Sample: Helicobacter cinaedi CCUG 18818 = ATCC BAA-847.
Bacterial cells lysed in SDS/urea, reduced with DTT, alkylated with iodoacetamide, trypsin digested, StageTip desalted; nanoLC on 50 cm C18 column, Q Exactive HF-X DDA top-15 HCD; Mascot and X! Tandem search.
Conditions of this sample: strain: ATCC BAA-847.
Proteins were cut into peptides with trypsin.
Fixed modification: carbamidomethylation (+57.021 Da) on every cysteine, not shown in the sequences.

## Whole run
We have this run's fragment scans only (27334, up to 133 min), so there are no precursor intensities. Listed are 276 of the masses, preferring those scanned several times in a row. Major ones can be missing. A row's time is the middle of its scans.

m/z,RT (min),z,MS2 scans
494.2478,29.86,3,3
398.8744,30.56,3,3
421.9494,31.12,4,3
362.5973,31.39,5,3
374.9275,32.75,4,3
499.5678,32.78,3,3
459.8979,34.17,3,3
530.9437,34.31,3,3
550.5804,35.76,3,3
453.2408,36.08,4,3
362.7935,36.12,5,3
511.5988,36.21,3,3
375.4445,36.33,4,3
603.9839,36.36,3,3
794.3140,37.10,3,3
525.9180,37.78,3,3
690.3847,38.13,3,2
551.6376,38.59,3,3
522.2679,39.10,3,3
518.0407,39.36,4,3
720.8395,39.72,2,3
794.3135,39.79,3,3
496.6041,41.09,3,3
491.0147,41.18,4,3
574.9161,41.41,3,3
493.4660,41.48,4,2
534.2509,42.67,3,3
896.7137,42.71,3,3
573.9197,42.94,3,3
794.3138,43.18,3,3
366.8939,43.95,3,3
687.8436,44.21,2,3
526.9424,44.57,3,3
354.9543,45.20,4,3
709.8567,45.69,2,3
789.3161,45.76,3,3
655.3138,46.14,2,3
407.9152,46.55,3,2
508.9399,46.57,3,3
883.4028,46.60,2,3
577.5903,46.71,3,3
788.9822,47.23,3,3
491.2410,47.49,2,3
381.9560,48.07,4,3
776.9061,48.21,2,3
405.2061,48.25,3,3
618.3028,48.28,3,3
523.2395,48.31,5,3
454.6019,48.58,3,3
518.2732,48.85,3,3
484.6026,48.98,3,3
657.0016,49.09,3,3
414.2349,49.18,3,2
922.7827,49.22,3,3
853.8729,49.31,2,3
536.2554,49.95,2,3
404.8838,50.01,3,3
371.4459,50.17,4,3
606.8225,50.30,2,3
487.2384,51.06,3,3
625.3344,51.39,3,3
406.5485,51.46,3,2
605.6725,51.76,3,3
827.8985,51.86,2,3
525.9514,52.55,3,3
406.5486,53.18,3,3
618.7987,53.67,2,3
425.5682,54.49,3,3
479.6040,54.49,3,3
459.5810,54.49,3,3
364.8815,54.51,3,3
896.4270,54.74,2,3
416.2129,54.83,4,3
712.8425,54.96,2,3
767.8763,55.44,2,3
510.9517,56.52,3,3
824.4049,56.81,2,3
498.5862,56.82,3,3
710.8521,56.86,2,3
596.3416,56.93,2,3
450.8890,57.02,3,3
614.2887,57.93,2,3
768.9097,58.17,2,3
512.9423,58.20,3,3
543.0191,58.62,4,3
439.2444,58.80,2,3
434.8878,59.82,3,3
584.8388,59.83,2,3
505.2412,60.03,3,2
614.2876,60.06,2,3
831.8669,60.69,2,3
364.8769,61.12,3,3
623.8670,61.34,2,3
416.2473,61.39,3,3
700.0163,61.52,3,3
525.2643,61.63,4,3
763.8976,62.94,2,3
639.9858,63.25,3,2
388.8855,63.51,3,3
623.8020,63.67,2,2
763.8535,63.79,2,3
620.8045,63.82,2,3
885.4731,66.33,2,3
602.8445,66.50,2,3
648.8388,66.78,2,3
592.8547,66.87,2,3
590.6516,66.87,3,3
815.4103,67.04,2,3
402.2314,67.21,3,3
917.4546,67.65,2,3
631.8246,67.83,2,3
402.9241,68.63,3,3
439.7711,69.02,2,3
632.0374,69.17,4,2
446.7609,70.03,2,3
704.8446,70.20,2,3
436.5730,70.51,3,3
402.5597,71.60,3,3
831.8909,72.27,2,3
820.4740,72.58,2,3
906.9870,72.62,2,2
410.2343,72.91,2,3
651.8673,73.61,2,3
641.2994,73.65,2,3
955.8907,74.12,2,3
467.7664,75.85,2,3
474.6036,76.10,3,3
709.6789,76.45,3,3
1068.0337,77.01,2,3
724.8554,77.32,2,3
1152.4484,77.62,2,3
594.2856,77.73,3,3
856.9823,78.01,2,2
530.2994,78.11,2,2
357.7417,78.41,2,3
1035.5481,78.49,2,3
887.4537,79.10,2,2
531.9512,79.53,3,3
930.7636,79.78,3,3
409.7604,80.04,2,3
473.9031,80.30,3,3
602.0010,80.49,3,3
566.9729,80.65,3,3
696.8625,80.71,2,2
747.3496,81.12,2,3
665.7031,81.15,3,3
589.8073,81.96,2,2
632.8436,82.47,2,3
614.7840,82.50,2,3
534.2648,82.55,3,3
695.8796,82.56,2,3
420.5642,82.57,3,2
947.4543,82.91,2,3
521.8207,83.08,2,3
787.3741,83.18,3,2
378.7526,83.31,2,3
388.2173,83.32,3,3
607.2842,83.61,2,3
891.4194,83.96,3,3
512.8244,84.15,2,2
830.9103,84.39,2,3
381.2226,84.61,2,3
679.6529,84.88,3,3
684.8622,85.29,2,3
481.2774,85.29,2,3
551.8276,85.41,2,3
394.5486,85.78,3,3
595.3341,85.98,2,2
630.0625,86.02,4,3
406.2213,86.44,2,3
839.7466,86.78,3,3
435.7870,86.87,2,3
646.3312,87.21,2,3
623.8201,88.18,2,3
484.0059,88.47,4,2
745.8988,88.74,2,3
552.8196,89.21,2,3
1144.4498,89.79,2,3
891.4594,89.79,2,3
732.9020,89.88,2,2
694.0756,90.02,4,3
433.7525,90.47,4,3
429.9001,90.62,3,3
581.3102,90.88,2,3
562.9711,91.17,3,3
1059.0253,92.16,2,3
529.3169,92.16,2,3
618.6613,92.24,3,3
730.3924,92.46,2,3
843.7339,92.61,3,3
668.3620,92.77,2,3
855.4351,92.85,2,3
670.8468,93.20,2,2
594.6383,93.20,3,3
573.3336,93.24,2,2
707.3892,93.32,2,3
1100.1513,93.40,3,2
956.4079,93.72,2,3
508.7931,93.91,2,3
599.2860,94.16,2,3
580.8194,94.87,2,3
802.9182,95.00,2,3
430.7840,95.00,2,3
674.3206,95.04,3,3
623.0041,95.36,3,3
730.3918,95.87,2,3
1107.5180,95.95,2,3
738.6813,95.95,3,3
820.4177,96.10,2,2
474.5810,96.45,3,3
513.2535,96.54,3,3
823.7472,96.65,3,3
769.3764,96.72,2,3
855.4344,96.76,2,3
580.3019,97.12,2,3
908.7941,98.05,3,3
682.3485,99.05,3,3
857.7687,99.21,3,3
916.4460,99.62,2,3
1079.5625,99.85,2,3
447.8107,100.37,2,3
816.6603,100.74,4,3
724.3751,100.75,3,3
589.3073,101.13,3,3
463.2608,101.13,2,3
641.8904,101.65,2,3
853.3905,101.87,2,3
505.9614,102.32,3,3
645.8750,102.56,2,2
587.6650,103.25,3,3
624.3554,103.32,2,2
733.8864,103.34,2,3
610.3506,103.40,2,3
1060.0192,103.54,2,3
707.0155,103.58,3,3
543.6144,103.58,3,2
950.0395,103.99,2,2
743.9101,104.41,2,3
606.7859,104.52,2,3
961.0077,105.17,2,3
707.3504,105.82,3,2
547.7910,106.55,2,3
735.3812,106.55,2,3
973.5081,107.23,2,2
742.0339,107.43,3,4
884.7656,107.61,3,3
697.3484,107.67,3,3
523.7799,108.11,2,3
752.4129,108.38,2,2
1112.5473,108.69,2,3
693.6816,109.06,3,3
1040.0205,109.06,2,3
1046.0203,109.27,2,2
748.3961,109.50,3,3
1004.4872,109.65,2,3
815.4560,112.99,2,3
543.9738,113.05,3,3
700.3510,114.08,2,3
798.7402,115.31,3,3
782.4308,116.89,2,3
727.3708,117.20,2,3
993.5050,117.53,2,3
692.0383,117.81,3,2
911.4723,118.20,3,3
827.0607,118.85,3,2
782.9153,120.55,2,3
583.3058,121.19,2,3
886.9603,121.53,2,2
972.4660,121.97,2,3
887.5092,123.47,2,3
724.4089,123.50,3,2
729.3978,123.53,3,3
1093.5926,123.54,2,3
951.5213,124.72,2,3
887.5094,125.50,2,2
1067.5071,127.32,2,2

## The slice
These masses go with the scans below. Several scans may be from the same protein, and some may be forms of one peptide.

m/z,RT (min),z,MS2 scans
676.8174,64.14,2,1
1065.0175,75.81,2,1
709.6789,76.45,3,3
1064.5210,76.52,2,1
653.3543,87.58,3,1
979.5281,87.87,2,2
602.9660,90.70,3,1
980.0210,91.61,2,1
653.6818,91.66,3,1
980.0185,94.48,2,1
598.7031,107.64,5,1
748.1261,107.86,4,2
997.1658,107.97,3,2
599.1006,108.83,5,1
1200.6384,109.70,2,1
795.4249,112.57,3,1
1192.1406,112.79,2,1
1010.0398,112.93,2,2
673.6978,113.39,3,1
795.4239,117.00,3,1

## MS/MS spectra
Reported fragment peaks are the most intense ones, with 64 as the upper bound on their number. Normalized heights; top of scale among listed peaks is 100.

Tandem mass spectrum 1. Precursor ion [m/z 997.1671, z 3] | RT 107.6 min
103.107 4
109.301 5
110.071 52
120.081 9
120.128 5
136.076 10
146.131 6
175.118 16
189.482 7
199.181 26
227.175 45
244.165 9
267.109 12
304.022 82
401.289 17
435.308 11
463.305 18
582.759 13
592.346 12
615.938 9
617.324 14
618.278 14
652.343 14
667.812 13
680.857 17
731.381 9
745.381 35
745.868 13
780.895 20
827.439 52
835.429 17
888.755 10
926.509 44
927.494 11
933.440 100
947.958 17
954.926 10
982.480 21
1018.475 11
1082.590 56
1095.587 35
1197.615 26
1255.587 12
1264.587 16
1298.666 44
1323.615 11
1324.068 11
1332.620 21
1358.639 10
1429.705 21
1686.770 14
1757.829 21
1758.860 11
Best match: ILVHENEFIHAGEAMTDGVVSSHDILR (very high)
What each peak is:
* 1082.590 = y(10)
* 110.071 = imm H
* 827.439 = y(7)
* 227.175 = b(2)
* 926.509 = y(8)
* 1298.666 = y(12)
* 1095.587 = b(9)
* 745.381 = b(13)++
* 199.181 = a(2)
* 1197.615 = y(11)
* 1332.620 = y(24)++
* 982.480 = b(8)
* 1757.829 = y(17)
* 1429.705 = y(13)
* 780.895 = b(14)++
* 463.305 = b(4)
* 947.958 = y(18)++
* 680.857 = b(12)++
* 401.289 = y(3)
* 835.429 = b(7)
* 175.118 = y(1)
* 652.343 = b(11)++
* 267.109 = internal-HE
* 592.346 = b(5)
* 1255.587 = y(23)-NH3++
* 435.308 = a(4)
* 1323.615 = y(24)-H2O++
* 888.755 = y(24)+++
* 120.081 = imm F

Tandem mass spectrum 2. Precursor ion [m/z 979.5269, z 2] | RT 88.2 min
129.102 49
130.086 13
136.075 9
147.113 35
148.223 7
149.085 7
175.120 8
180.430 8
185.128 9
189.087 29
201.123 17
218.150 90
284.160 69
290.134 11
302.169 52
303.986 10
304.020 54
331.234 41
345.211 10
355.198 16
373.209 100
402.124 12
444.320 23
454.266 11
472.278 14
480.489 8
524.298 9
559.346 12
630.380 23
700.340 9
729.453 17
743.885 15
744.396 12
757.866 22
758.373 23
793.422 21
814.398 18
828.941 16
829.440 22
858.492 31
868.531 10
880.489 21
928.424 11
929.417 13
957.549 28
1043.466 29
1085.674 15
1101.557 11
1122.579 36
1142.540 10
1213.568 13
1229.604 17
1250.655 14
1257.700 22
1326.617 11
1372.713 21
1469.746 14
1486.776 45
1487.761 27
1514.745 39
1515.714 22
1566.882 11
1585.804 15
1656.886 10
Best match: TSIAVNDGDKVEVADIIAK (very high)
What each peak is:
* 373.209 = b(4)
* 218.150 = y(2)
* 284.160 = b(3)-H2O
* 302.169 = b(3)
* 129.102 = y(1)-H2O
* 1486.776 = y(14)
* 331.234 = y(3)
* 1514.745 = b(15)
* 147.113 = y(1)
* 858.492 = y(8)
* 189.087 = b(2)
* 957.549 = y(9)
* 758.373 = b(8)
* 630.380 = y(6)
* 444.320 = y(4)
* 757.866 = b(15)++
* 829.440 = y(16)++ isotope
* 1257.700 = y(12)
* 1372.713 = y(13)
* 793.422 = y(15)++
* 814.398 = b(16)++
* 729.453 = y(7)
* 1229.604 = b(12)
* 201.123 = y(2)-NH3
* 355.198 = b(4)-H2O
* 828.941 = y(16)++
* 1085.674 = y(10)
* 743.885 = y(14)++
* 472.278 = b(5)
* 1469.746 = y(14)-NH3
* 130.086 = y(1)-NH3
* 559.346 = y(5)
* 402.124 = internal-NDGD
* 454.266 = b(5)-H2O
* 1656.886 = y(16)
* 345.211 = a(4)
* 185.128 = internal-IA

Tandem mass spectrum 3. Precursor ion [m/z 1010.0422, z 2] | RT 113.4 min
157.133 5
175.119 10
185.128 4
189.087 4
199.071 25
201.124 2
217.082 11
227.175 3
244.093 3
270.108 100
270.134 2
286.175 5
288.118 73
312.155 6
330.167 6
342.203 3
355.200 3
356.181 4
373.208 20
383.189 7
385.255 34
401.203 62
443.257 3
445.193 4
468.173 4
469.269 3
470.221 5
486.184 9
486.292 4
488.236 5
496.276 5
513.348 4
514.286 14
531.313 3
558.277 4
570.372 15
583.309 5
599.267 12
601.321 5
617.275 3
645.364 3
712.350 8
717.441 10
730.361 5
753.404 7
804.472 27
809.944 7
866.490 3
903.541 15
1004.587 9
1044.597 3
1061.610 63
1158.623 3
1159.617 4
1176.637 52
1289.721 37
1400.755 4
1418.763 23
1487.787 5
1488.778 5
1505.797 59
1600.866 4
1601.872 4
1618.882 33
Best match: DTAILSELDGTVSFGKPIR (very high)
What each peak is:
* 270.108 = b(3)-H2O
* 288.118 = b(3)
* 1061.610 = y(10)
* 401.203 = b(4)
* 1505.797 = y(14)
* 1176.637 = y(11)
* 1289.721 = y(12)
* 385.255 = y(3)
* 1618.882 = y(15)
* 804.472 = y(7)
* 199.071 = b(2)-H2O
* 1418.763 = y(13)
* 373.208 = a(4)
* 570.372 = y(5)
* 903.541 = y(8)
* 514.286 = b(5)
* 217.082 = b(2)
* 717.441 = y(6)
* 175.119 = y(1)
* 1004.587 = y(9)
* 712.350 = b(7)-H2O
* 383.189 = b(4)-H2O
* 809.944 = y(15)++
* 753.404 = y(14)++
* 330.167 = internal-LSE
* 312.155 = internal-LSE-H2O
* 157.133 = internal-AI-CO
* 496.276 = b(5)-H2O
* 730.361 = b(7)
* 1488.778 = y(14)-NH3
* 286.175 = internal-TAI
* 601.321 = b(6)
* 583.309 = b(6)-H2O
* 1487.787 = y(14)-H2O
* 513.348 = y(4)
* 185.128 = internal-AI
* 1601.872 = y(15)-H2O isotope
* 445.193 = internal-SELD
* 1159.617 = y(11)-NH3
* 486.292 = a(5)
* 1400.755 = y(13)-H2O
* 189.087 = a(2)
* 1600.866 = y(15)-H2O
* 866.490 = y(16)++
* 227.175 = internal-IL
* 645.364 = y(12)++
* 531.313 = y(10)++
* 1158.623 = y(11)-H2O
* 201.124 = internal-LS

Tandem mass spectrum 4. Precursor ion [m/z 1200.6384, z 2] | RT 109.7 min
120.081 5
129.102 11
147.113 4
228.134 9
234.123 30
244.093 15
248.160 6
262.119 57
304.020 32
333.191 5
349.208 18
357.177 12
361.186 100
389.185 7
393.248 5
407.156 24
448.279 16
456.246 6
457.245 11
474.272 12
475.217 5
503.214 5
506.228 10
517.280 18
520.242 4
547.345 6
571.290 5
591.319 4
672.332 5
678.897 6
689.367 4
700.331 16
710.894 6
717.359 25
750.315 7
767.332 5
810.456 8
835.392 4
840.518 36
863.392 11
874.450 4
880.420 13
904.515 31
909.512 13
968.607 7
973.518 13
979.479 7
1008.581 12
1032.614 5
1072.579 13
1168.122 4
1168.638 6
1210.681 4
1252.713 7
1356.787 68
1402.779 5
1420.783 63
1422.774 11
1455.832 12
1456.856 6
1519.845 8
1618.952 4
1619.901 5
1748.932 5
Best match: NFVINEYVPAGYKPM(ox)LVVTTK isolated at M+1 (very high)
What each peak is:
* 361.186 = b(3)
* 1356.787 = y(13)-CH4SO
* 1420.783 = y(13)
* 262.119 = b(2)
* 840.518 = y(8)-CH4SO
* 904.515 = y(8)
* 234.123 = a(2)
* 717.359 = b(6)
* 407.156 = internal-NEY
* 349.208 = y(3)
* 517.280 = internal-PAGYK
* 700.331 = b(6)-NH3
* 448.279 = y(4)
* 244.093 = internal-NE
* 880.420 = b(7)
* 474.272 = b(4)
* 357.177 = internal-INE
* 863.392 = b(7)-NH3
* 457.245 = b(4)-NH3
* 129.102 = y(1)-H2O
* 506.228 = internal-NEYV
* 228.134 = internal-IN
* 1519.845 = y(14)
* 389.185 = internal-PAGY
* 979.479 = b(8)
* 1252.713 = y(11)
* 678.897 = y(13)-CH4SO++
* 710.894 = y(13)++
* 456.246 = internal-VINE
* 248.160 = y(2)
* 547.345 = y(5)
* 1032.614 = y(9)
* 333.191 = a(3)
* 1402.779 = y(13)-H2O
* 571.290 = b(5)-NH3
* 120.081 = imm F
* 147.113 = y(1)
* 520.242 = internal-INEY

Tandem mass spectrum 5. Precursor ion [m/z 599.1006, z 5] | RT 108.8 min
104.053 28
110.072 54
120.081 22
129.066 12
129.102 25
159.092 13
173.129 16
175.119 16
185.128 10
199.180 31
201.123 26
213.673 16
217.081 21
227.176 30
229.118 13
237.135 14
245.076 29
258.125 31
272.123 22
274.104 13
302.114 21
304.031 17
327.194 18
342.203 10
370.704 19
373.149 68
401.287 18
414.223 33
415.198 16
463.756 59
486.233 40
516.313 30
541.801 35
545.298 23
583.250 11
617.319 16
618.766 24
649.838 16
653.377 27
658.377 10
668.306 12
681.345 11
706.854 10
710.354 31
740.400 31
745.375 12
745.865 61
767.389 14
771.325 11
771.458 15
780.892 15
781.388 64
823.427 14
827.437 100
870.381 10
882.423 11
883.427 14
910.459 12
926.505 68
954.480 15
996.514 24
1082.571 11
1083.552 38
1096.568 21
Best match: ILVHEN(deam)EFIHAGEAMTDGVVSSHDILR isolated at M+1 (high)
What each peak is:
* 827.437 = y(7)
* 926.505 = y(8)
* 781.388 = b(14)++
* 745.865 = b(13)++
* 463.756 = y(8)++
* 110.072 = imm H
* 541.801 = y(10)++
* 414.223 = y(7)++
* 199.180 = a(2)
* 740.400 = y(6)
* 516.313 = y(4)
* 227.176 = b(2)
* 245.076 = internal-EN(deam)
* 104.053 = imm M
* 653.377 = y(5)
* 201.123 = internal-DI-CO
* 120.081 = imm F
* 272.123 = internal-DGV
* 1096.568 = b(9)
* 217.081 = internal-TD
* 370.704 = y(6)++
* 401.287 = y(3)
* 175.119 = y(1)
* 649.838 = y(12)++
* 617.319 = b(10)++
* 237.135 = internal-VH
* 274.104 = internal-TDG
* 229.118 = internal-DI
* 129.066 = internal-AG
* 681.345 = b(12)++
* 342.203 = internal-DIL

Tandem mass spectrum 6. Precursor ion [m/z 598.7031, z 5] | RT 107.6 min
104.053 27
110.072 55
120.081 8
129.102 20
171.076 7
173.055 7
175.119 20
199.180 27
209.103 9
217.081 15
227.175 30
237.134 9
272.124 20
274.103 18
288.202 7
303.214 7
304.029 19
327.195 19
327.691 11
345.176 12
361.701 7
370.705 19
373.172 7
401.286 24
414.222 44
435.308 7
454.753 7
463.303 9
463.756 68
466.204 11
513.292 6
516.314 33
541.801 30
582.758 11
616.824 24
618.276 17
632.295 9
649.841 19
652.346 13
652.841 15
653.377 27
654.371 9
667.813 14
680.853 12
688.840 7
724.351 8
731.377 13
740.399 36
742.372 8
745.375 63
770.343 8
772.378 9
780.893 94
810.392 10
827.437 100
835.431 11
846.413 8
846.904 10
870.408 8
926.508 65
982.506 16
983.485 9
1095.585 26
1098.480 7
The same neutral mass as scan 1, at another charge and at about the same time. Shared peaks include that scan's b(11)++, b(12)++, b(13)++, b(14)++, y(1), y(3), y(7) and y(8).
Best match: ILVHENEFIHAGEAMTDGVVSSHDILR (very high)
What each peak is:
* 827.437 = y(7)
* 780.893 = b(14)++
* 463.756 = y(8)++
* 926.508 = y(8)
* 745.375 = b(13)++
* 110.072 = imm H
* 414.222 = y(7)++
* 740.399 = y(6)
* 516.314 = y(4)
* 541.801 = y(10)++
* 227.175 = b(2)
* 199.180 = a(2)
* 104.053 = imm M
* 653.377 = y(5)
* 1095.585 = b(9)
* 616.824 = b(10)++
* 401.286 = y(3)
* 175.119 = y(1)
* 272.124 = internal-DGV
* 370.705 = y(6)++
* 649.841 = y(12)++
* 274.103 = internal-TDG
* 982.506 = b(8)
* 217.081 = internal-TD
* 652.346 = b(11)++
* 680.853 = b(12)++
* 835.431 = b(7)
* 237.134 = internal-VH
* 772.378 = b(14)-NH3++
* 463.303 = b(4)
* 209.103 = internal-HA
* 742.372 = y(14)-NH3++
* 846.413 = b(15)++
* 120.081 = imm F
* 373.172 = internal-TDGV
* 288.202 = y(2)
* 361.701 = y(6)-H2O++
* 435.308 = a(4)
* 173.055 = internal-DG
* 454.753 = y(8)-H2O++
* 513.292 = y(9)++

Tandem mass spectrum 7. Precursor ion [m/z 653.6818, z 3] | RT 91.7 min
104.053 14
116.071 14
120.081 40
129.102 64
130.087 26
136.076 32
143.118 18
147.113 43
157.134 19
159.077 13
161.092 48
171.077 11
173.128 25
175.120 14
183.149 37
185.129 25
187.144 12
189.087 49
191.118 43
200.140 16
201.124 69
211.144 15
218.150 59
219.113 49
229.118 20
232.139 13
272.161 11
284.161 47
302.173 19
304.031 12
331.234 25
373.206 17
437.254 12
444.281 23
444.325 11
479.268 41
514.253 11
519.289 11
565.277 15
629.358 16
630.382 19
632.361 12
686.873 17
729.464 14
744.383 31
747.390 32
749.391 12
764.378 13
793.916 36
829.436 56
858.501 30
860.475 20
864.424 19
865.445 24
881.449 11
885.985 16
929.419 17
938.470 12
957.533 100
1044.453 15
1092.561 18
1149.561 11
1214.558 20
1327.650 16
Compared with scan 2, the neutral mass is about 0.98 Da heavier. The peaks in common include scan 2's b(2), b(3), b(4), y(1), y(2), y(3), y(6) and y(8). Shifted by that mass, divided by the ion's charge: scan 2's y(14)++ to 744.383, y(15)++ to 793.916, y(16)++ to 829.436.
Best match: TSIAVN(deam)DGDKVEVADIIAK (very high)
What each peak is:
* 201.124 = y(2)-NH3
* 129.102 = y(1)-H2O
* 218.150 = y(2)
* 829.436 = y(16)++
* 189.087 = b(2)
* 161.092 = a(2)
* 284.161 = b(3)-H2O
* 147.113 = y(1)
* 793.916 = y(15)++
* 744.383 = y(14)++
* 858.501 = y(8)
* 130.087 = y(1)-NH3
* 331.234 = y(3)
* 185.129 = internal-IA
* 229.118 = internal-VE
* 157.134 = internal-IA-CO
* 630.382 = y(6)
* 302.173 = b(3)
* 686.873 = y(13)++
* 373.206 = b(4)
* 200.140 = y(2)-H2O
* 885.985 = y(17)++
* 629.358 = y(12)++
* 171.077 = b(2)-H2O
* 272.161 = internal-SIA

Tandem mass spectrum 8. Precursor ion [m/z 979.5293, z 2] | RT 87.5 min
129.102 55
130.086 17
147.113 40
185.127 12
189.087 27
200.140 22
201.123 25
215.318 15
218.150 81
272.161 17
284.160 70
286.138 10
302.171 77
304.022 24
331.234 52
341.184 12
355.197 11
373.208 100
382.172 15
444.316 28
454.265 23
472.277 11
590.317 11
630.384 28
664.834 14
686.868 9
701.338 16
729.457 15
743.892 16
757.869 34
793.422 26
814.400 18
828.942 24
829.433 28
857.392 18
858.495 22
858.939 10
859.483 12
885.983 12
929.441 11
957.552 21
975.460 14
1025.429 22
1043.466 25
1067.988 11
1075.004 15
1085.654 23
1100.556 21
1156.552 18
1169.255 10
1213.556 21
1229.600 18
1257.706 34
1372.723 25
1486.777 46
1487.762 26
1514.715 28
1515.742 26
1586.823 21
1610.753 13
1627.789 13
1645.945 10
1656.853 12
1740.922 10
Same precursor as scan 2. Shared peaks include that scan's y(10), y(12), y(13), y(14), y(14)++, y(15)++, y(16) and y(16)++.
Best match: TSIAVNDGDKVEVADIIAK (very high)
What each peak is:
* 373.208 = b(4)
* 218.150 = y(2)
* 302.171 = b(3)
* 284.160 = b(3)-H2O
* 129.102 = y(1)-H2O
* 331.234 = y(3)
* 1486.777 = y(14)
* 147.113 = y(1)
* 1257.706 = y(12)
* 757.869 = b(15)++
* 1514.715 = b(15)
* 444.316 = y(4)
* 630.384 = y(6)
* 189.087 = b(2)
* 793.422 = y(15)++
* 201.123 = y(2)-NH3
* 1372.723 = y(13)
* 828.942 = y(16)++
* 454.265 = b(5)-H2O
* 1085.654 = y(10)
* 858.495 = y(8)
* 200.140 = y(2)-H2O
* 957.552 = y(9)
* 1100.556 = b(11)
* 814.400 = b(16)++
* 1229.600 = b(12)
* 272.161 = internal-SIA
* 130.086 = y(1)-NH3
* 701.338 = b(7)
* 743.892 = y(14)++
* 729.457 = y(7)
* 664.834 = b(13)++
* 1627.789 = b(16)
* 1656.853 = y(16)
* 185.127 = internal-IA
* 355.197 = b(4)-H2O
* 472.277 = b(5)
* 286.138 = internal-VAD
* 1740.922 = b(17)
* 686.868 = y(13)++

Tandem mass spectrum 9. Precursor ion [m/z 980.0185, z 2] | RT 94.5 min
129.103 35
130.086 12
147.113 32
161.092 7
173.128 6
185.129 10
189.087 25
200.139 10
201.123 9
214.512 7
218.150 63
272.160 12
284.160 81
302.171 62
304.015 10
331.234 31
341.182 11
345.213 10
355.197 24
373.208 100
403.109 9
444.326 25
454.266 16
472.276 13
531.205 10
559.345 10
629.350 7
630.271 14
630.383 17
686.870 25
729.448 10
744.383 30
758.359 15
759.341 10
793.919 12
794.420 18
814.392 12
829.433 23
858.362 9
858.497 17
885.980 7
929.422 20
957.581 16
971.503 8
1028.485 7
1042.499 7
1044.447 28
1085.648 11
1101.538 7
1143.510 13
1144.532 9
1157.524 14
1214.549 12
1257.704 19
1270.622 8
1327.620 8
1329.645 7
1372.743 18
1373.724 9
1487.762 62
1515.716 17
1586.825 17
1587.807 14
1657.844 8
The same neutral mass as scan 7, at another charge, but 3 min later. Recurring here: scan 7's y(6), y(8), y(12)++, y(13)++, y(14)++, y(15)++, y(16)++ and y(17)++.
Best match: TSIAVN(deam)DGDKVEVADIIAK (very high)
What each peak is:
* 373.208 = b(4)
* 284.160 = b(3)-H2O
* 218.150 = y(2)
* 302.171 = b(3)
* 1487.762 = y(14)
* 129.103 = y(1)-H2O
* 147.113 = y(1)
* 331.234 = y(3)
* 744.383 = y(14)++
* 686.870 = y(13)++
* 189.087 = b(2)
* 355.197 = b(4)-H2O
* 829.433 = y(16)++
* 1257.704 = y(12)
* 794.420 = y(15)++ isotope
* 1372.743 = y(13)
* 630.383 = y(6)
* 1515.716 = b(15)
* 858.497 = y(8)
* 1586.825 = y(15)
* 454.266 = b(5)-H2O
* 758.359 = b(15)++
* 472.276 = b(5)
* 272.160 = internal-SIA
* 130.086 = y(1)-NH3
* 793.919 = y(15)++
* 1085.648 = y(10)
* 729.448 = y(7)
* 345.213 = a(4)
* 200.139 = y(2)-H2O
* 185.129 = internal-IA
* 559.345 = y(5)
* 759.341 = b(8)
* 403.109 = internal-N(deam)DGD
* 201.123 = y(2)-NH3
* 1657.844 = y(16)
* 971.503 = p-NH3++
* 161.092 = a(2)
* 1329.645 = b(13)
* 1101.538 = b(11)
* 629.350 = y(12)++
* 885.980 = y(17)++

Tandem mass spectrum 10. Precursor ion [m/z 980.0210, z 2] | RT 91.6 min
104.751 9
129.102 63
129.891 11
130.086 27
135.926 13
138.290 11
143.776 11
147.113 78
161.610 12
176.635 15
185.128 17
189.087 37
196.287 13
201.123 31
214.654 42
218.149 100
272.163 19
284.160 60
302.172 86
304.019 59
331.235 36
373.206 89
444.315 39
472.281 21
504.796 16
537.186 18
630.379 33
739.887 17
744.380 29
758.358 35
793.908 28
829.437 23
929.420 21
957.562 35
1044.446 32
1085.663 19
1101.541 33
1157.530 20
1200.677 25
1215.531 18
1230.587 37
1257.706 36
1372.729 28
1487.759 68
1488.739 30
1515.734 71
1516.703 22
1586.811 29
The same neutral mass as scan 7, in a different charge state and at about the same time. Shared peaks include that scan's b(4), y(1), y(2), y(3), y(6), y(14)++, y(15)++ and y(16)++.
Best match: TSIAVN(deam)DGDKVEVADIIAK (very high)
What each peak is:
* 218.149 = y(2)
* 373.206 = b(4)
* 302.172 = b(3)
* 147.113 = y(1)
* 1515.734 = b(15)
* 1487.759 = y(14)
* 129.102 = y(1)-H2O
* 284.160 = b(3)-H2O
* 444.315 = y(4)
* 189.087 = b(2)
* 1230.587 = b(12)
* 1257.706 = y(12)
* 331.235 = y(3)
* 758.358 = b(15)++
* 957.562 = y(9)
* 630.379 = y(6)
* 1101.541 = b(11)
* 201.123 = y(2)-NH3
* 744.380 = y(14)++
* 1586.811 = y(15)
* 793.908 = y(15)++
* 1372.729 = y(13)
* 130.086 = y(1)-NH3
* 1200.677 = y(11)
* 829.437 = y(16)++
* 472.281 = b(5)
* 1085.663 = y(10)
* 272.163 = internal-SIA
* 185.128 = internal-IA

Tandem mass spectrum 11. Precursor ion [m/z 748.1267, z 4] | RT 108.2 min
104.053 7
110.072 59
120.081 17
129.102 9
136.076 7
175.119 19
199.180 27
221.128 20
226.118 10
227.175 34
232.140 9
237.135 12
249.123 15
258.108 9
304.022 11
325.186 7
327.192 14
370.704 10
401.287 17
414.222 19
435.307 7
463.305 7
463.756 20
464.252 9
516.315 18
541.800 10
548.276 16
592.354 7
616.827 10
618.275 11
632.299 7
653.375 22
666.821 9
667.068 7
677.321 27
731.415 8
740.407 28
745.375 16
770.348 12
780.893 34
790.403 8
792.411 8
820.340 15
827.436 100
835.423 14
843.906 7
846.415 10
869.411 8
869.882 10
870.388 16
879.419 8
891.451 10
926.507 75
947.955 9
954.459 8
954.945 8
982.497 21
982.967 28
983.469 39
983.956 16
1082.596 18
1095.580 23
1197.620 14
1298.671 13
The same neutral mass as scan 6, at another charge. Recurring here: scan 6's y(5), y(6), y(6)++, y(7), y(7)++, y(8), y(8)++ and y(10)++.
Best match: ILVHENEFIHAGEAMTDGVVSSHDILR (very high)
What each peak is:
* 827.436 = y(7)
* 926.507 = y(8)
* 110.072 = imm H
* 983.469 = b(18)++ isotope
* 227.175 = b(2)
* 780.893 = b(14)++
* 982.967 = b(18)++
* 740.407 = y(6)
* 199.180 = a(2)
* 1095.580 = b(9)
* 653.375 = y(5)
* 982.497 = b(8)
* 463.756 = y(8)++
* 175.119 = y(1)
* 414.222 = y(7)++
* 1082.596 = y(10)
* 516.315 = y(4)
* 120.081 = imm F
* 401.287 = y(3)
* 745.375 = b(13)++
* 1197.620 = y(11)
* 327.192 = y(5)++
* 835.423 = b(7)
* 1298.671 = y(12)
* 237.135 = internal-VH
* 616.827 = b(10)++
* 541.800 = y(10)++
* 370.704 = y(6)++
* 846.415 = b(15)++
* 258.108 = internal-AGE
* 947.955 = y(18)++
* 666.821 = y(24)++++
* 879.419 = y(17)++
* 954.459 = b(17)++
* 843.906 = y(16)++
* 104.053 = imm M
* 435.307 = a(4)
* 592.354 = b(5)
* 667.068 = y(24)++++ isotope
* 632.299 = y(18)+++
* 463.305 = b(4)

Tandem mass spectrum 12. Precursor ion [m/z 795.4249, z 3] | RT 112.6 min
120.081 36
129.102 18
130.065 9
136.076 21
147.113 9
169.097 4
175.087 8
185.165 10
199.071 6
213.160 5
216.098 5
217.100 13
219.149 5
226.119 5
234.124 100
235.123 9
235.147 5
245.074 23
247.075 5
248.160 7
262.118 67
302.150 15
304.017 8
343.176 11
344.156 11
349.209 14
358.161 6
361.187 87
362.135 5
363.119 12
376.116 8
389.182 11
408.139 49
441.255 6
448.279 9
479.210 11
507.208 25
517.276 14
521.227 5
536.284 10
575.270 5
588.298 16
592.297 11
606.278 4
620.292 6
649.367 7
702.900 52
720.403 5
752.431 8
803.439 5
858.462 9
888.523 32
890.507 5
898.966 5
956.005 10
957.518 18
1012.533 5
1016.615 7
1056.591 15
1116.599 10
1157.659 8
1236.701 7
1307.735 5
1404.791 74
Best match: NFVIN(deam)EYVPAGYKPMLVVTTK (high)
What each peak is:
* 234.124 = a(2)
* 361.187 = b(3)
* 1404.791 = y(13)
* 262.118 = b(2)
* 702.900 = y(13)++
* 408.139 = internal-N(deam)EY
* 120.081 = imm F
* 888.523 = y(8)
* 507.208 = internal-N(deam)EYV
* 245.074 = internal-N(deam)E
* 136.076 = imm Y
* 129.102 = y(1)-H2O
* 349.209 = y(3)
* 517.276 = internal-PAGYK
* 344.156 = b(3)-NH3
* 389.182 = internal-PAGY
* 343.176 = b(3)-H2O
* 185.165 = internal-VI-CO
* 956.005 = y(17)++
* 147.113 = y(1)
* 448.279 = y(4)
* 752.431 = y(14)++
* 1236.701 = y(11)
* 248.160 = y(2)
* 1016.615 = y(9)
* 358.161 = internal-IN(deam)E
* 441.255 = internal-PMLV
* 226.119 = internal-PAG
* 521.227 = internal-IN(deam)EY
* 1307.735 = y(12)
* 213.160 = internal-VI
* 1012.533 = y(18)++
* 169.097 = internal-PA

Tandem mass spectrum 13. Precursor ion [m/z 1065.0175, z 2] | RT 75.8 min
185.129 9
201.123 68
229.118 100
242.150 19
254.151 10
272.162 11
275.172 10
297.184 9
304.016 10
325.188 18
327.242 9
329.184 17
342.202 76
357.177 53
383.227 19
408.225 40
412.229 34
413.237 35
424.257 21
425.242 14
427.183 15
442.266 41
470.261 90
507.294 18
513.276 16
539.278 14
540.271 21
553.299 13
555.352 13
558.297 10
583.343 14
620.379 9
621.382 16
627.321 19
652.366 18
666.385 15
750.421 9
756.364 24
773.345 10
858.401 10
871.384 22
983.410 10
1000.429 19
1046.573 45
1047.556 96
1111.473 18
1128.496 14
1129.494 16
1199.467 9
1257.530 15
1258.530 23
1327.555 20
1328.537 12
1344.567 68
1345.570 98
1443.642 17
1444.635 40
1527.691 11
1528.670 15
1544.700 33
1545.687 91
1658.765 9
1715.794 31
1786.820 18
Best match: DIIAGITVSEQEDENTHQK isolated at M+2 (very high)
What each peak is:
* 229.118 = b(2)
* 1345.570 = y(11) isotope
* 470.261 = b(5)
* 342.202 = b(3)
* 1344.567 = y(11)
* 201.123 = a(2)
* 442.266 = a(5)
* 1444.635 = y(12) isotope
* 413.237 = b(4)
* 412.229 = y(3)
* 1544.700 = y(13)
* 1715.794 = b(16)
* 756.364 = y(6)
* 1258.530 = y(10) isotope
* 871.384 = y(7)
* 1327.555 = y(11)-NH3
* 627.321 = y(5)
* 1000.429 = y(8)
* 242.150 = internal-IAG
* 1111.473 = y(9)-NH3
* 1443.642 = y(12)
* 1129.494 = y(9) isotope
* 513.276 = y(4)
* 1257.530 = y(10)
* 666.385 = b(7)-H2O
* 1128.496 = y(9)
* 583.343 = b(6)
* 555.352 = a(6)
* 272.162 = internal-GIT
* 275.172 = y(2)
* 983.410 = y(8)-NH3
* 254.151 = internal-GIT-H2O
* 185.129 = internal-IA

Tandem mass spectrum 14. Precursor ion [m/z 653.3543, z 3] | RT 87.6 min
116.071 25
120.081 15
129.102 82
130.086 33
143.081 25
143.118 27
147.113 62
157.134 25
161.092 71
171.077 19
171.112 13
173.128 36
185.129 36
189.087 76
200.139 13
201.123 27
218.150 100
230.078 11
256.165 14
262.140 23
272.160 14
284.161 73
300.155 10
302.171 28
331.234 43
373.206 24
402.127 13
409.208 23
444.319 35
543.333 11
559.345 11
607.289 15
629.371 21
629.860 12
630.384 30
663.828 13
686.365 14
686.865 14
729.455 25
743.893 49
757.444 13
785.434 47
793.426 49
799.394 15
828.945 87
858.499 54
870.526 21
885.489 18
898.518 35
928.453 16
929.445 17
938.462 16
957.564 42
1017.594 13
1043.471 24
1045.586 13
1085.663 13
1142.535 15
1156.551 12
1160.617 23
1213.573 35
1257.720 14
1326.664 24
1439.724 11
The same neutral mass as scan 2, at another charge. The peaks in common include scan 2's y(6), y(7), y(8), y(9), y(10), y(14)++, y(15)++ and y(16)++.
Best match: TSIAVNDGDKVEVADIIAK (very high)
What each peak is:
* 218.150 = y(2)
* 828.945 = y(16)++
* 129.102 = y(1)-H2O
* 189.087 = b(2)
* 284.161 = b(3)-H2O
* 161.092 = a(2)
* 147.113 = y(1)
* 858.499 = y(8)
* 793.426 = y(15)++
* 743.893 = y(14)++
* 331.234 = y(3)
* 957.564 = y(9)
* 185.129 = internal-IA
* 444.319 = y(4)
* 130.086 = y(1)-NH3
* 630.384 = y(6)
* 302.171 = b(3)
* 201.123 = y(2)-NH3
* 143.118 = internal-AV-CO
* 157.134 = internal-IA-CO
* 729.455 = y(7)
* 373.206 = b(4)
* 171.077 = b(2)-H2O
* 885.489 = y(17)++
* 686.865 = y(13)++
* 272.160 = internal-SIA
* 171.112 = internal-AV
* 200.139 = y(2)-H2O
* 1085.663 = y(10)
* 402.127 = internal-NDGD
* 559.345 = y(5)
* 230.078 = internal-ND
* 543.333 = y(10)++
* 300.155 = internal-EVA

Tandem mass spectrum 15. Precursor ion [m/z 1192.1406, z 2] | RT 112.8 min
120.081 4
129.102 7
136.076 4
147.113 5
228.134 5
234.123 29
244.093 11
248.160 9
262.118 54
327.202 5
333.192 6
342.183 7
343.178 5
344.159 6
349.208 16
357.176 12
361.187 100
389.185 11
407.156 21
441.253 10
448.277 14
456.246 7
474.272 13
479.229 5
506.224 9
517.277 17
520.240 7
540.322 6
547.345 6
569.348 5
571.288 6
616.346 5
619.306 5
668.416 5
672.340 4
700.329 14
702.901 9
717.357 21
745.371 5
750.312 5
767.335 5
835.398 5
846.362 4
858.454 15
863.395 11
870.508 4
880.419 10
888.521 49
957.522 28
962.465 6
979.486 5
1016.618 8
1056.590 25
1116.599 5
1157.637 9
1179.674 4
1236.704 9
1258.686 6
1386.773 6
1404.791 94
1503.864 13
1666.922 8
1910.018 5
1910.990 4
Compared with scan 12, this peptide measures about 0.99 Da lighter. The peaks in common include scan 12's y(2), y(3), y(4), y(8), y(9), y(11), y(13) and y(13)++.
Best match: NFVINEYVPAGYKPMLVVTTK (very high)
What each peak is:
* 361.187 = b(3)
* 1404.791 = y(13)
* 262.118 = b(2)
* 888.521 = y(8)
* 234.123 = a(2)
* 717.357 = b(6)
* 407.156 = internal-NEY
* 517.277 = internal-PAGYK
* 349.208 = y(3)
* 448.277 = y(4)
* 700.329 = b(6)-NH3
* 1503.864 = y(14)
* 474.272 = b(4)
* 357.176 = internal-INE
* 244.093 = internal-NE
* 863.395 = b(7)-NH3
* 389.185 = internal-PAGY
* 880.419 = b(7)
* 441.253 = internal-PMLV
* 702.901 = y(13)++
* 248.160 = y(2)
* 506.224 = internal-NEYV
* 1236.704 = y(11)
* 1016.618 = y(9)
* 1666.922 = y(15)
* 342.183 = internal-PML
* 456.246 = internal-VINE
* 129.102 = y(1)-H2O
* 520.240 = internal-INEY
* 1386.773 = y(13)-H2O
* 333.192 = a(3)
* 571.288 = b(5)-NH3
* 547.345 = y(5)
* 540.322 = internal-PMLVV
* 344.159 = b(3)-NH3
* 962.465 = b(8)-NH3
* 1910.018 = y(17)
* 228.134 = internal-IN
* 979.486 = b(8)
* 147.113 = y(1)
* 327.202 = internal-VIN
* 343.178 = b(3)-H2O
* 136.076 = imm Y
* 870.508 = y(8)-H2O
* 120.081 = imm F
* 1179.674 = y(10)

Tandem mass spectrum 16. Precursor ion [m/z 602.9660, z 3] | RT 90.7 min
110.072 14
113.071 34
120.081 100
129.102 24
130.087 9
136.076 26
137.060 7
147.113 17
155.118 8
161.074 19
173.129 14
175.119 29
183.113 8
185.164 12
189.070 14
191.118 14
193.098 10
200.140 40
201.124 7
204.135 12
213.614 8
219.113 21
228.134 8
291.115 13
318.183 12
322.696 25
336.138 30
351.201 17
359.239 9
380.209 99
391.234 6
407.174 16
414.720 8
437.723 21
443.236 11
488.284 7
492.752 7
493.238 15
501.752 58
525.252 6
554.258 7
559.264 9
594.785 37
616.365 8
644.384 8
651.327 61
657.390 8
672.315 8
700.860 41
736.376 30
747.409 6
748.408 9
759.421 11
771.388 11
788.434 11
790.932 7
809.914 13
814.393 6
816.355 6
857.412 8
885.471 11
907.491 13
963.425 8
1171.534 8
Best match: GMFAVIADQN(deam)DREAIR (very high)
What each peak is:
* 120.081 = imm F
* 380.209 = y(6)++
* 651.327 = y(11)++
* 501.752 = y(8)++
* 700.860 = y(12)++
* 594.785 = y(10)++
* 736.376 = y(13)++
* 336.138 = b(3)
* 175.119 = y(1)
* 322.696 = y(5)++
* 219.113 = internal-FA
* 437.723 = y(7)++
* 161.074 = a(2)
* 407.174 = b(4)
* 493.238 = y(8)-NH3++
* 191.118 = internal-FA-CO
* 189.070 = b(2)
* 809.914 = y(14)++
* 318.183 = internal-FAV
* 359.239 = y(3)
* 559.264 = y(9)++
* 857.412 = y(7)-NH3
* 1171.534 = y(10)-NH3
* 644.384 = y(5)
* 488.284 = y(4)

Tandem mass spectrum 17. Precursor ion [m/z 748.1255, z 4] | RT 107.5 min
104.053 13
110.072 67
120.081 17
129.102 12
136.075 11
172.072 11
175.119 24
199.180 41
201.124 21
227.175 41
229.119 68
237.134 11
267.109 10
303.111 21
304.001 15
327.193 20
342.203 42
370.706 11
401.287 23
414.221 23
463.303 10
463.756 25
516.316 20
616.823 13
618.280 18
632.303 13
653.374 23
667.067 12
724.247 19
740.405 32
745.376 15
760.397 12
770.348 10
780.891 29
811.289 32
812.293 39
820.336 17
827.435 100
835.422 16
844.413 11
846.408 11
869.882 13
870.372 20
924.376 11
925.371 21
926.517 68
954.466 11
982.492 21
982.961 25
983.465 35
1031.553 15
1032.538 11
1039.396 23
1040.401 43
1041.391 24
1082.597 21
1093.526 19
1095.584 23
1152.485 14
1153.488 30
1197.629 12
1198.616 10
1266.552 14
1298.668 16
The same precursor as scan 11. The peaks in common include scan 11's y(7), y(7)++, y(8), y(8)++, y(10), y(11), y(12) and y(18)+++.
Best match: ILVHENEFIHAGEAMTDGVVSSHDILR (very high)
What each peak is:
* 827.435 = y(7)
* 926.517 = y(8)
* 229.119 = internal-DI
* 110.072 = imm H
* 342.203 = internal-DIL
* 227.175 = b(2)
* 199.180 = a(2)
* 983.465 = b(18)++ isotope
* 740.405 = y(6)
* 780.891 = b(14)++
* 463.756 = y(8)++
* 982.961 = b(18)++
* 175.119 = y(1)
* 401.287 = y(3)
* 1095.584 = b(9)
* 414.221 = y(7)++
* 653.374 = y(5)
* 201.124 = internal-DI-CO
* 982.492 = b(8)
* 1082.597 = y(10)
* 516.316 = y(4)
* 327.193 = y(5)++
* 120.081 = imm F
* 1298.668 = y(12)
* 835.422 = b(7)
* 745.376 = b(13)++
* 104.053 = imm M
* 616.823 = b(10)++
* 632.303 = y(18)+++
* 1197.629 = y(11)
* 237.134 = internal-VH
* 370.706 = y(6)++
* 846.408 = b(15)++
* 954.466 = b(17)++
* 267.109 = internal-HE
* 463.303 = b(4)

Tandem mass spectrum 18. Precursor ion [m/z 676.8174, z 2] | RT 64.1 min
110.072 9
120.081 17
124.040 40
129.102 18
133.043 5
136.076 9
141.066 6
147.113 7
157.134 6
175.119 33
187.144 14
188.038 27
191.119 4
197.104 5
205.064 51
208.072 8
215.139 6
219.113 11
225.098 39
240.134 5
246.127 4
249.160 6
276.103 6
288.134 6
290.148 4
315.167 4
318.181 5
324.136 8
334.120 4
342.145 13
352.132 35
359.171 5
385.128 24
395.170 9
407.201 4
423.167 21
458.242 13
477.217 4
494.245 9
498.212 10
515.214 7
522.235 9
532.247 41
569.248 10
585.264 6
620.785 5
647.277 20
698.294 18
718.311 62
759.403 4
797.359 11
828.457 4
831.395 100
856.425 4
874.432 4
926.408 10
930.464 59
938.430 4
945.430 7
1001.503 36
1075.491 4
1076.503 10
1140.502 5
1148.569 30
Best match: GM(ox)FAVIADQNDR (very high)
What each peak is:
* 831.395 = y(7)
* 718.311 = y(6)
* 930.464 = y(8)
* 205.064 = b(2)
* 532.247 = y(4)
* 1001.503 = y(9)
* 352.132 = b(3)
* 175.119 = y(1)
* 1148.569 = y(10)
* 423.167 = b(4)
* 647.277 = y(5)
* 120.081 = imm F
* 458.242 = b(5)-CH4SO
* 219.113 = internal-FA
* 494.245 = a(5)
* 522.235 = b(5)
* 324.136 = a(3)
* 288.134 = b(3)-CH4SO
* 141.066 = b(2)-CH4SO
* 318.181 = internal-FAV
* 359.171 = b(4)-CH4SO
* 334.120 = b(3)-H2O
* 191.119 = internal-FA-CO
* 290.148 = y(2)

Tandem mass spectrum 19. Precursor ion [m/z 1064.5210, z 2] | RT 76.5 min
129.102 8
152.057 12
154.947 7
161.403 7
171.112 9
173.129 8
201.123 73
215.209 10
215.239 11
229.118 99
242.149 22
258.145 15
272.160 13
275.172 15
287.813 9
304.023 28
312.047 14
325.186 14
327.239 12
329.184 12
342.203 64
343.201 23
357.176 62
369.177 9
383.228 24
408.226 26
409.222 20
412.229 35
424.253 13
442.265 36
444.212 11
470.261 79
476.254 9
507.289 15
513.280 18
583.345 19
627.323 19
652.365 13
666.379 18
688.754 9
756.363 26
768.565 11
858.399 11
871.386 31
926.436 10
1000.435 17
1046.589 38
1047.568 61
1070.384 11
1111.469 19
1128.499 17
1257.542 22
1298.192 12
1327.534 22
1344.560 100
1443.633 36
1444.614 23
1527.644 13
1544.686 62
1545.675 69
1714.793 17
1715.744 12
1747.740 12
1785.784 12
Best match: DIIAGITVSEQEDENTHQK isolated at M+1 (very high)
What each peak is:
* 1344.560 = y(11)
* 229.118 = b(2)
* 470.261 = b(5)
* 201.123 = a(2)
* 342.203 = b(3)
* 1544.686 = y(13)
* 442.265 = a(5)
* 1443.633 = y(12)
* 412.229 = y(3)
* 871.386 = y(7)
* 756.363 = y(6)
* 343.201 = internal-AGIT
* 1257.542 = y(10)
* 1327.534 = y(11)-NH3
* 242.149 = internal-IAG
* 627.323 = y(5)
* 1111.469 = y(9)-NH3
* 583.345 = b(6)
* 513.280 = y(4)
* 666.379 = b(7)-H2O
* 1128.499 = y(9)
* 1000.435 = y(8)
* 1714.793 = y(15)
* 258.145 = y(2)-NH3
* 275.172 = y(2)
* 272.160 = internal-GIT
* 1527.644 = y(13)-NH3
* 444.212 = internal-VSEQ
* 171.112 = internal-GI
* 129.102 = y(1)-H2O

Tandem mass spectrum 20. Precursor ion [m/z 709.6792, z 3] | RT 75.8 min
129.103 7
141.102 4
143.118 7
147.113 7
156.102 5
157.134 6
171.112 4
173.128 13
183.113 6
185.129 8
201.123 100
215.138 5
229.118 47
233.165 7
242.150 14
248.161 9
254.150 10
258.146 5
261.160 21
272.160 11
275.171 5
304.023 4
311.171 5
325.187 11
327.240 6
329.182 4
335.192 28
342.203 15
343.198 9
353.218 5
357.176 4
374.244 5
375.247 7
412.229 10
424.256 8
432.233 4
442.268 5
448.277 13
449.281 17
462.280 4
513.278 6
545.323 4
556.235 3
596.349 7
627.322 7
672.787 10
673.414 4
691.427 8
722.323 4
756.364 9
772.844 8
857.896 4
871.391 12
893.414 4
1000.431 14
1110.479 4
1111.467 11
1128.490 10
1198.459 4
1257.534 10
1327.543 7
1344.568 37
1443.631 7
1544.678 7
Best match: DIIAGITVSEQEDENTHQK (very high)
What each peak is:
* 201.123 = a(2)
* 229.118 = b(2)
* 1344.568 = y(11)
* 342.203 = b(3)
* 1000.431 = y(8)
* 242.150 = internal-IAG
* 871.391 = y(7)
* 272.160 = internal-GIT
* 1111.467 = y(9)-NH3
* 254.150 = internal-GIT-H2O
* 1128.490 = y(9)
* 412.229 = y(3)
* 672.787 = y(11)++
* 1257.534 = y(10)
* 756.364 = y(6)
* 343.198 = internal-AGIT
* 185.129 = internal-IA
* 772.844 = y(13)++
* 1443.631 = y(12)
* 143.118 = internal-GI-CO
* 147.113 = y(1)
* 129.103 = y(1)-H2O
* 627.322 = y(5)
* 1544.678 = y(13)
* 1327.543 = y(11)-NH3
* 157.134 = internal-IA-CO
* 513.278 = y(4)
* 275.171 = y(2)
* 215.138 = internal-IT
* 258.146 = y(2)-NH3
* 857.896 = y(15)++
* 722.323 = y(12)++
* 171.112 = internal-GI
* 893.414 = y(16)++
* 1110.479 = y(9)-H2O
* 556.235 = y(9)-NH3++

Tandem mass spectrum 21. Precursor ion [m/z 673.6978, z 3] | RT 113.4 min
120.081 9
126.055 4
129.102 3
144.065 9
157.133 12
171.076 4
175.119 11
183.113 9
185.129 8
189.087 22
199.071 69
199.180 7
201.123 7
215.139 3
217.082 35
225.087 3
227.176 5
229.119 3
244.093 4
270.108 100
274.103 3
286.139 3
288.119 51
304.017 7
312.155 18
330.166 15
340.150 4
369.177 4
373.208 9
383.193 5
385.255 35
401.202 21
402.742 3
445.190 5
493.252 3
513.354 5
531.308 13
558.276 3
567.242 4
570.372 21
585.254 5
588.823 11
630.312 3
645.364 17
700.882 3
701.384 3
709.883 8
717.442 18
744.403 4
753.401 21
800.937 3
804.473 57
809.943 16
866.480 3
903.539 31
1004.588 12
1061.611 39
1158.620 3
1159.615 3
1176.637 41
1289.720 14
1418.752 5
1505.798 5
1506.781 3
The same neutral mass as scan 3, in a different charge state and at about the same time. Shared peaks include that scan's y(11), y(12), y(12)++, y(13), y(14), y(14)++, y(15)++ and y(16)++.
Best match: DTAILSELDGTVSFGKPIR (very high)
What each peak is:
* 270.108 = b(3)-H2O
* 199.071 = b(2)-H2O
* 804.473 = y(7)
* 288.119 = b(3)
* 1176.637 = y(11)
* 1061.611 = y(10)
* 385.255 = y(3)
* 217.082 = b(2)
* 903.539 = y(8)
* 189.087 = a(2)
* 570.372 = y(5)
* 753.401 = y(14)++
* 401.202 = b(4)
* 717.442 = y(6)
* 312.155 = internal-LSE-H2O
* 645.364 = y(12)++
* 809.943 = y(15)++
* 330.166 = internal-LSE
* 1289.720 = y(12)
* 531.308 = y(10)++
* 1004.588 = y(9)
* 157.133 = internal-AI-CO
* 588.823 = y(11)++
* 175.119 = y(1)
* 120.081 = imm F
* 373.208 = a(4)
* 183.113 = internal-LS-H2O
* 185.129 = internal-AI
* 709.883 = y(13)++
* 199.180 = internal-IL-CO
* 201.123 = internal-LS
* 513.354 = y(4)
* 1505.798 = y(14)
* 383.193 = b(4)-H2O
* 1418.752 = y(13)
* 445.190 = internal-SELD
* 227.176 = internal-IL
* 744.403 = y(14)-H2O++
* 229.119 = internal-LD
* 402.742 = y(7)++
* 701.384 = y(13)-H2O++ isotope
* 866.480 = y(16)++
* 800.937 = y(15)-H2O++
* 286.139 = internal-LDG
* 274.103 = internal-DGT
* 1159.615 = y(11)-NH3
* 1158.620 = y(11)-H2O
* 700.882 = y(13)-H2O++

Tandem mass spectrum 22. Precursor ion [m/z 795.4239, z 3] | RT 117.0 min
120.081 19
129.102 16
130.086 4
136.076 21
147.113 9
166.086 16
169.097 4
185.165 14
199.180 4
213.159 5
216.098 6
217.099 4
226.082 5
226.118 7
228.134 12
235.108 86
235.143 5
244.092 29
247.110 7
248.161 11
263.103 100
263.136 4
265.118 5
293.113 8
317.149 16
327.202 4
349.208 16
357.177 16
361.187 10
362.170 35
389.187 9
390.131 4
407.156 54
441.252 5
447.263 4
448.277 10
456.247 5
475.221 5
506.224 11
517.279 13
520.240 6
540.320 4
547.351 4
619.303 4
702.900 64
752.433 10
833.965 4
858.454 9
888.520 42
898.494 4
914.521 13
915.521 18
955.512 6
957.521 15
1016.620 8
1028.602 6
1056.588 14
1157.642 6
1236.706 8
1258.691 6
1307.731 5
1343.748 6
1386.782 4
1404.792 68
The same precursor as scan 12, but 4 min later. A modification may sit on another residue here, which would move the fragments between the two sites. Recurring here: scan 12's y(4), y(8), y(9), y(11), y(12), y(13), y(13)++ and y(14)++.
Best match: N(deam)FVINEYVPAGYKPMLVVTTK (high)
What each peak is:
* 263.103 = b(2)
* 235.108 = a(2)
* 1404.792 = y(13)
* 702.900 = y(13)++
* 407.156 = internal-NEY
* 888.520 = y(8)
* 362.170 = b(3)
* 244.092 = internal-NE
* 136.076 = imm Y
* 120.081 = imm F
* 349.208 = y(3)
* 357.177 = internal-INE
* 129.102 = y(1)-H2O
* 185.165 = internal-VI-CO
* 517.279 = internal-PAGYK
* 228.134 = internal-IN
* 248.161 = y(2)
* 506.224 = internal-NEYV
* 752.433 = y(14)++
* 448.277 = y(4)
* 147.113 = y(1)
* 1016.620 = y(9)
* 293.113 = internal-EY
* 1236.706 = y(11)
* 226.118 = internal-PAG
* 520.240 = internal-INEY
* 216.098 = internal-NE-CO
* 955.512 = y(17)++
* 213.159 = internal-VI
* 226.082 = internal-NE-H2O
* 265.118 = internal-EY-CO
* 456.247 = internal-VINE
* 441.252 = internal-PMLV
* 1307.731 = y(12)
* 898.494 = y(16)++
* 540.320 = internal-PMLVV
* 1386.782 = y(13)-H2O
* 833.965 = y(15)++
* 130.086 = y(1)-NH3
* 327.202 = internal-VIN
* 169.097 = internal-PA

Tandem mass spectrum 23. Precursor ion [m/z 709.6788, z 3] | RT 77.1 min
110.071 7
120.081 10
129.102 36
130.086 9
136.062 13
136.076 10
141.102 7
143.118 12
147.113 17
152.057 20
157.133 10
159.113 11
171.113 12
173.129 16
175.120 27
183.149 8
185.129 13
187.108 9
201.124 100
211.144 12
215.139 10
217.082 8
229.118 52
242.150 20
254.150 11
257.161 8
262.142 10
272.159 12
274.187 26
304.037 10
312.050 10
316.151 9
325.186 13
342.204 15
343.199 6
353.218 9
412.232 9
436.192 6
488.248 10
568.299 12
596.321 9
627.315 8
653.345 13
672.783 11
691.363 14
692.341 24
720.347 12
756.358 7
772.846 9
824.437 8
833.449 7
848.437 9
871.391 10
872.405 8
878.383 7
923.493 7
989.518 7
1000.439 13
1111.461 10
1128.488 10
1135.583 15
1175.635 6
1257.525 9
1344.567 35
Same precursor as scan 20. Shared peaks include scan 20's y(6), y(7), y(8), y(9), y(10), y(11), y(11)++ and y(13)++.
Best match: DIIAGITVSEQEDENTHQK (very high)
What each peak is:
* 201.124 = a(2)
* 229.118 = b(2)
* 129.102 = y(1)-H2O
* 1344.567 = y(11)
* 242.150 = internal-IAG
* 147.113 = y(1)
* 342.204 = b(3)
* 1000.439 = y(8)
* 272.159 = internal-GIT
* 672.783 = y(11)++
* 254.150 = internal-GIT-H2O
* 871.391 = y(7)
* 1111.461 = y(9)-NH3
* 1128.488 = y(9)
* 316.151 = internal-VSE
* 772.846 = y(13)++
* 412.232 = y(3)
* 1257.525 = y(10)
* 130.086 = y(1)-NH3
* 257.161 = y(2)-H2O
* 627.315 = y(5)
* 110.071 = imm H
* 756.358 = y(6)
* 343.199 = internal-AGIT
* 436.192 = y(7)++

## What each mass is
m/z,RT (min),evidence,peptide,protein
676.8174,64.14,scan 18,GM(ox)FAVIADQNDR,rpoB
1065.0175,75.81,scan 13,DIIAGITVSEQEDENTHQK isolated at M+2,rpoB
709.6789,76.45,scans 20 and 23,DIIAGITVSEQEDENTHQK,rpoB
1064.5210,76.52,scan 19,DIIAGITVSEQEDENTHQK isolated at M+1,rpoB
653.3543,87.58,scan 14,TSIAVNDGDKVEVADIIAK,rpoB
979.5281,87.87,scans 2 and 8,TSIAVNDGDKVEVADIIAK,rpoB
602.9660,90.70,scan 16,GMFAVIADQN(deam)DREAIR,rpoB
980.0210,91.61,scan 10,TSIAVN(deam)DGDKVEVADIIAK,rpoB
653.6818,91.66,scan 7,TSIAVN(deam)DGDKVEVADIIAK,rpoB
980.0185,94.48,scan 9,TSIAVN(deam)DGDKVEVADIIAK,rpoB
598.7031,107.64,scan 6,ILVHENEFIHAGEAMTDGVVSSHDILR,rpoB
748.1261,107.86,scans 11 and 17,ILVHENEFIHAGEAMTDGVVSSHDILR,rpoB
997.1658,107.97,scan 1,ILVHENEFIHAGEAMTDGVVSSHDILR,rpoB
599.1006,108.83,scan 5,ILVHEN(deam)EFIHAGEAMTDGVVSSHDILR isolated at M+1,rpoB
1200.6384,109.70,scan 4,NFVINEYVPAGYKPM(ox)LVVTTK isolated at M+1,rpoB
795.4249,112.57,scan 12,NFVIN(deam)EYVPAGYKPMLVVTTK,rpoB
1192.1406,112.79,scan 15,NFVINEYVPAGYKPMLVVTTK,rpoB
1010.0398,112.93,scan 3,DTAILSELDGTVSFGKPIR,rpoB
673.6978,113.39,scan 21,DTAILSELDGTVSFGKPIR,rpoB
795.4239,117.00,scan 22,N(deam)FVINEYVPAGYKPMLVVTTK,rpoB

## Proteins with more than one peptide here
- Scans 1, 2, 3, 4, 5, 6, 7, 8, 9, 10, 11, 12, 13, 14, 15, 16, 17, 18, 19, 20, 21, 22 and 23: 7 peptides of Multifunctional fusion protein (rpoB, A0ABN0B7Z4). These scans cover residues 2492-2507, 2563-2602, 2615-2633, 2662-2680 and 2705-2731 of its 2891 residues.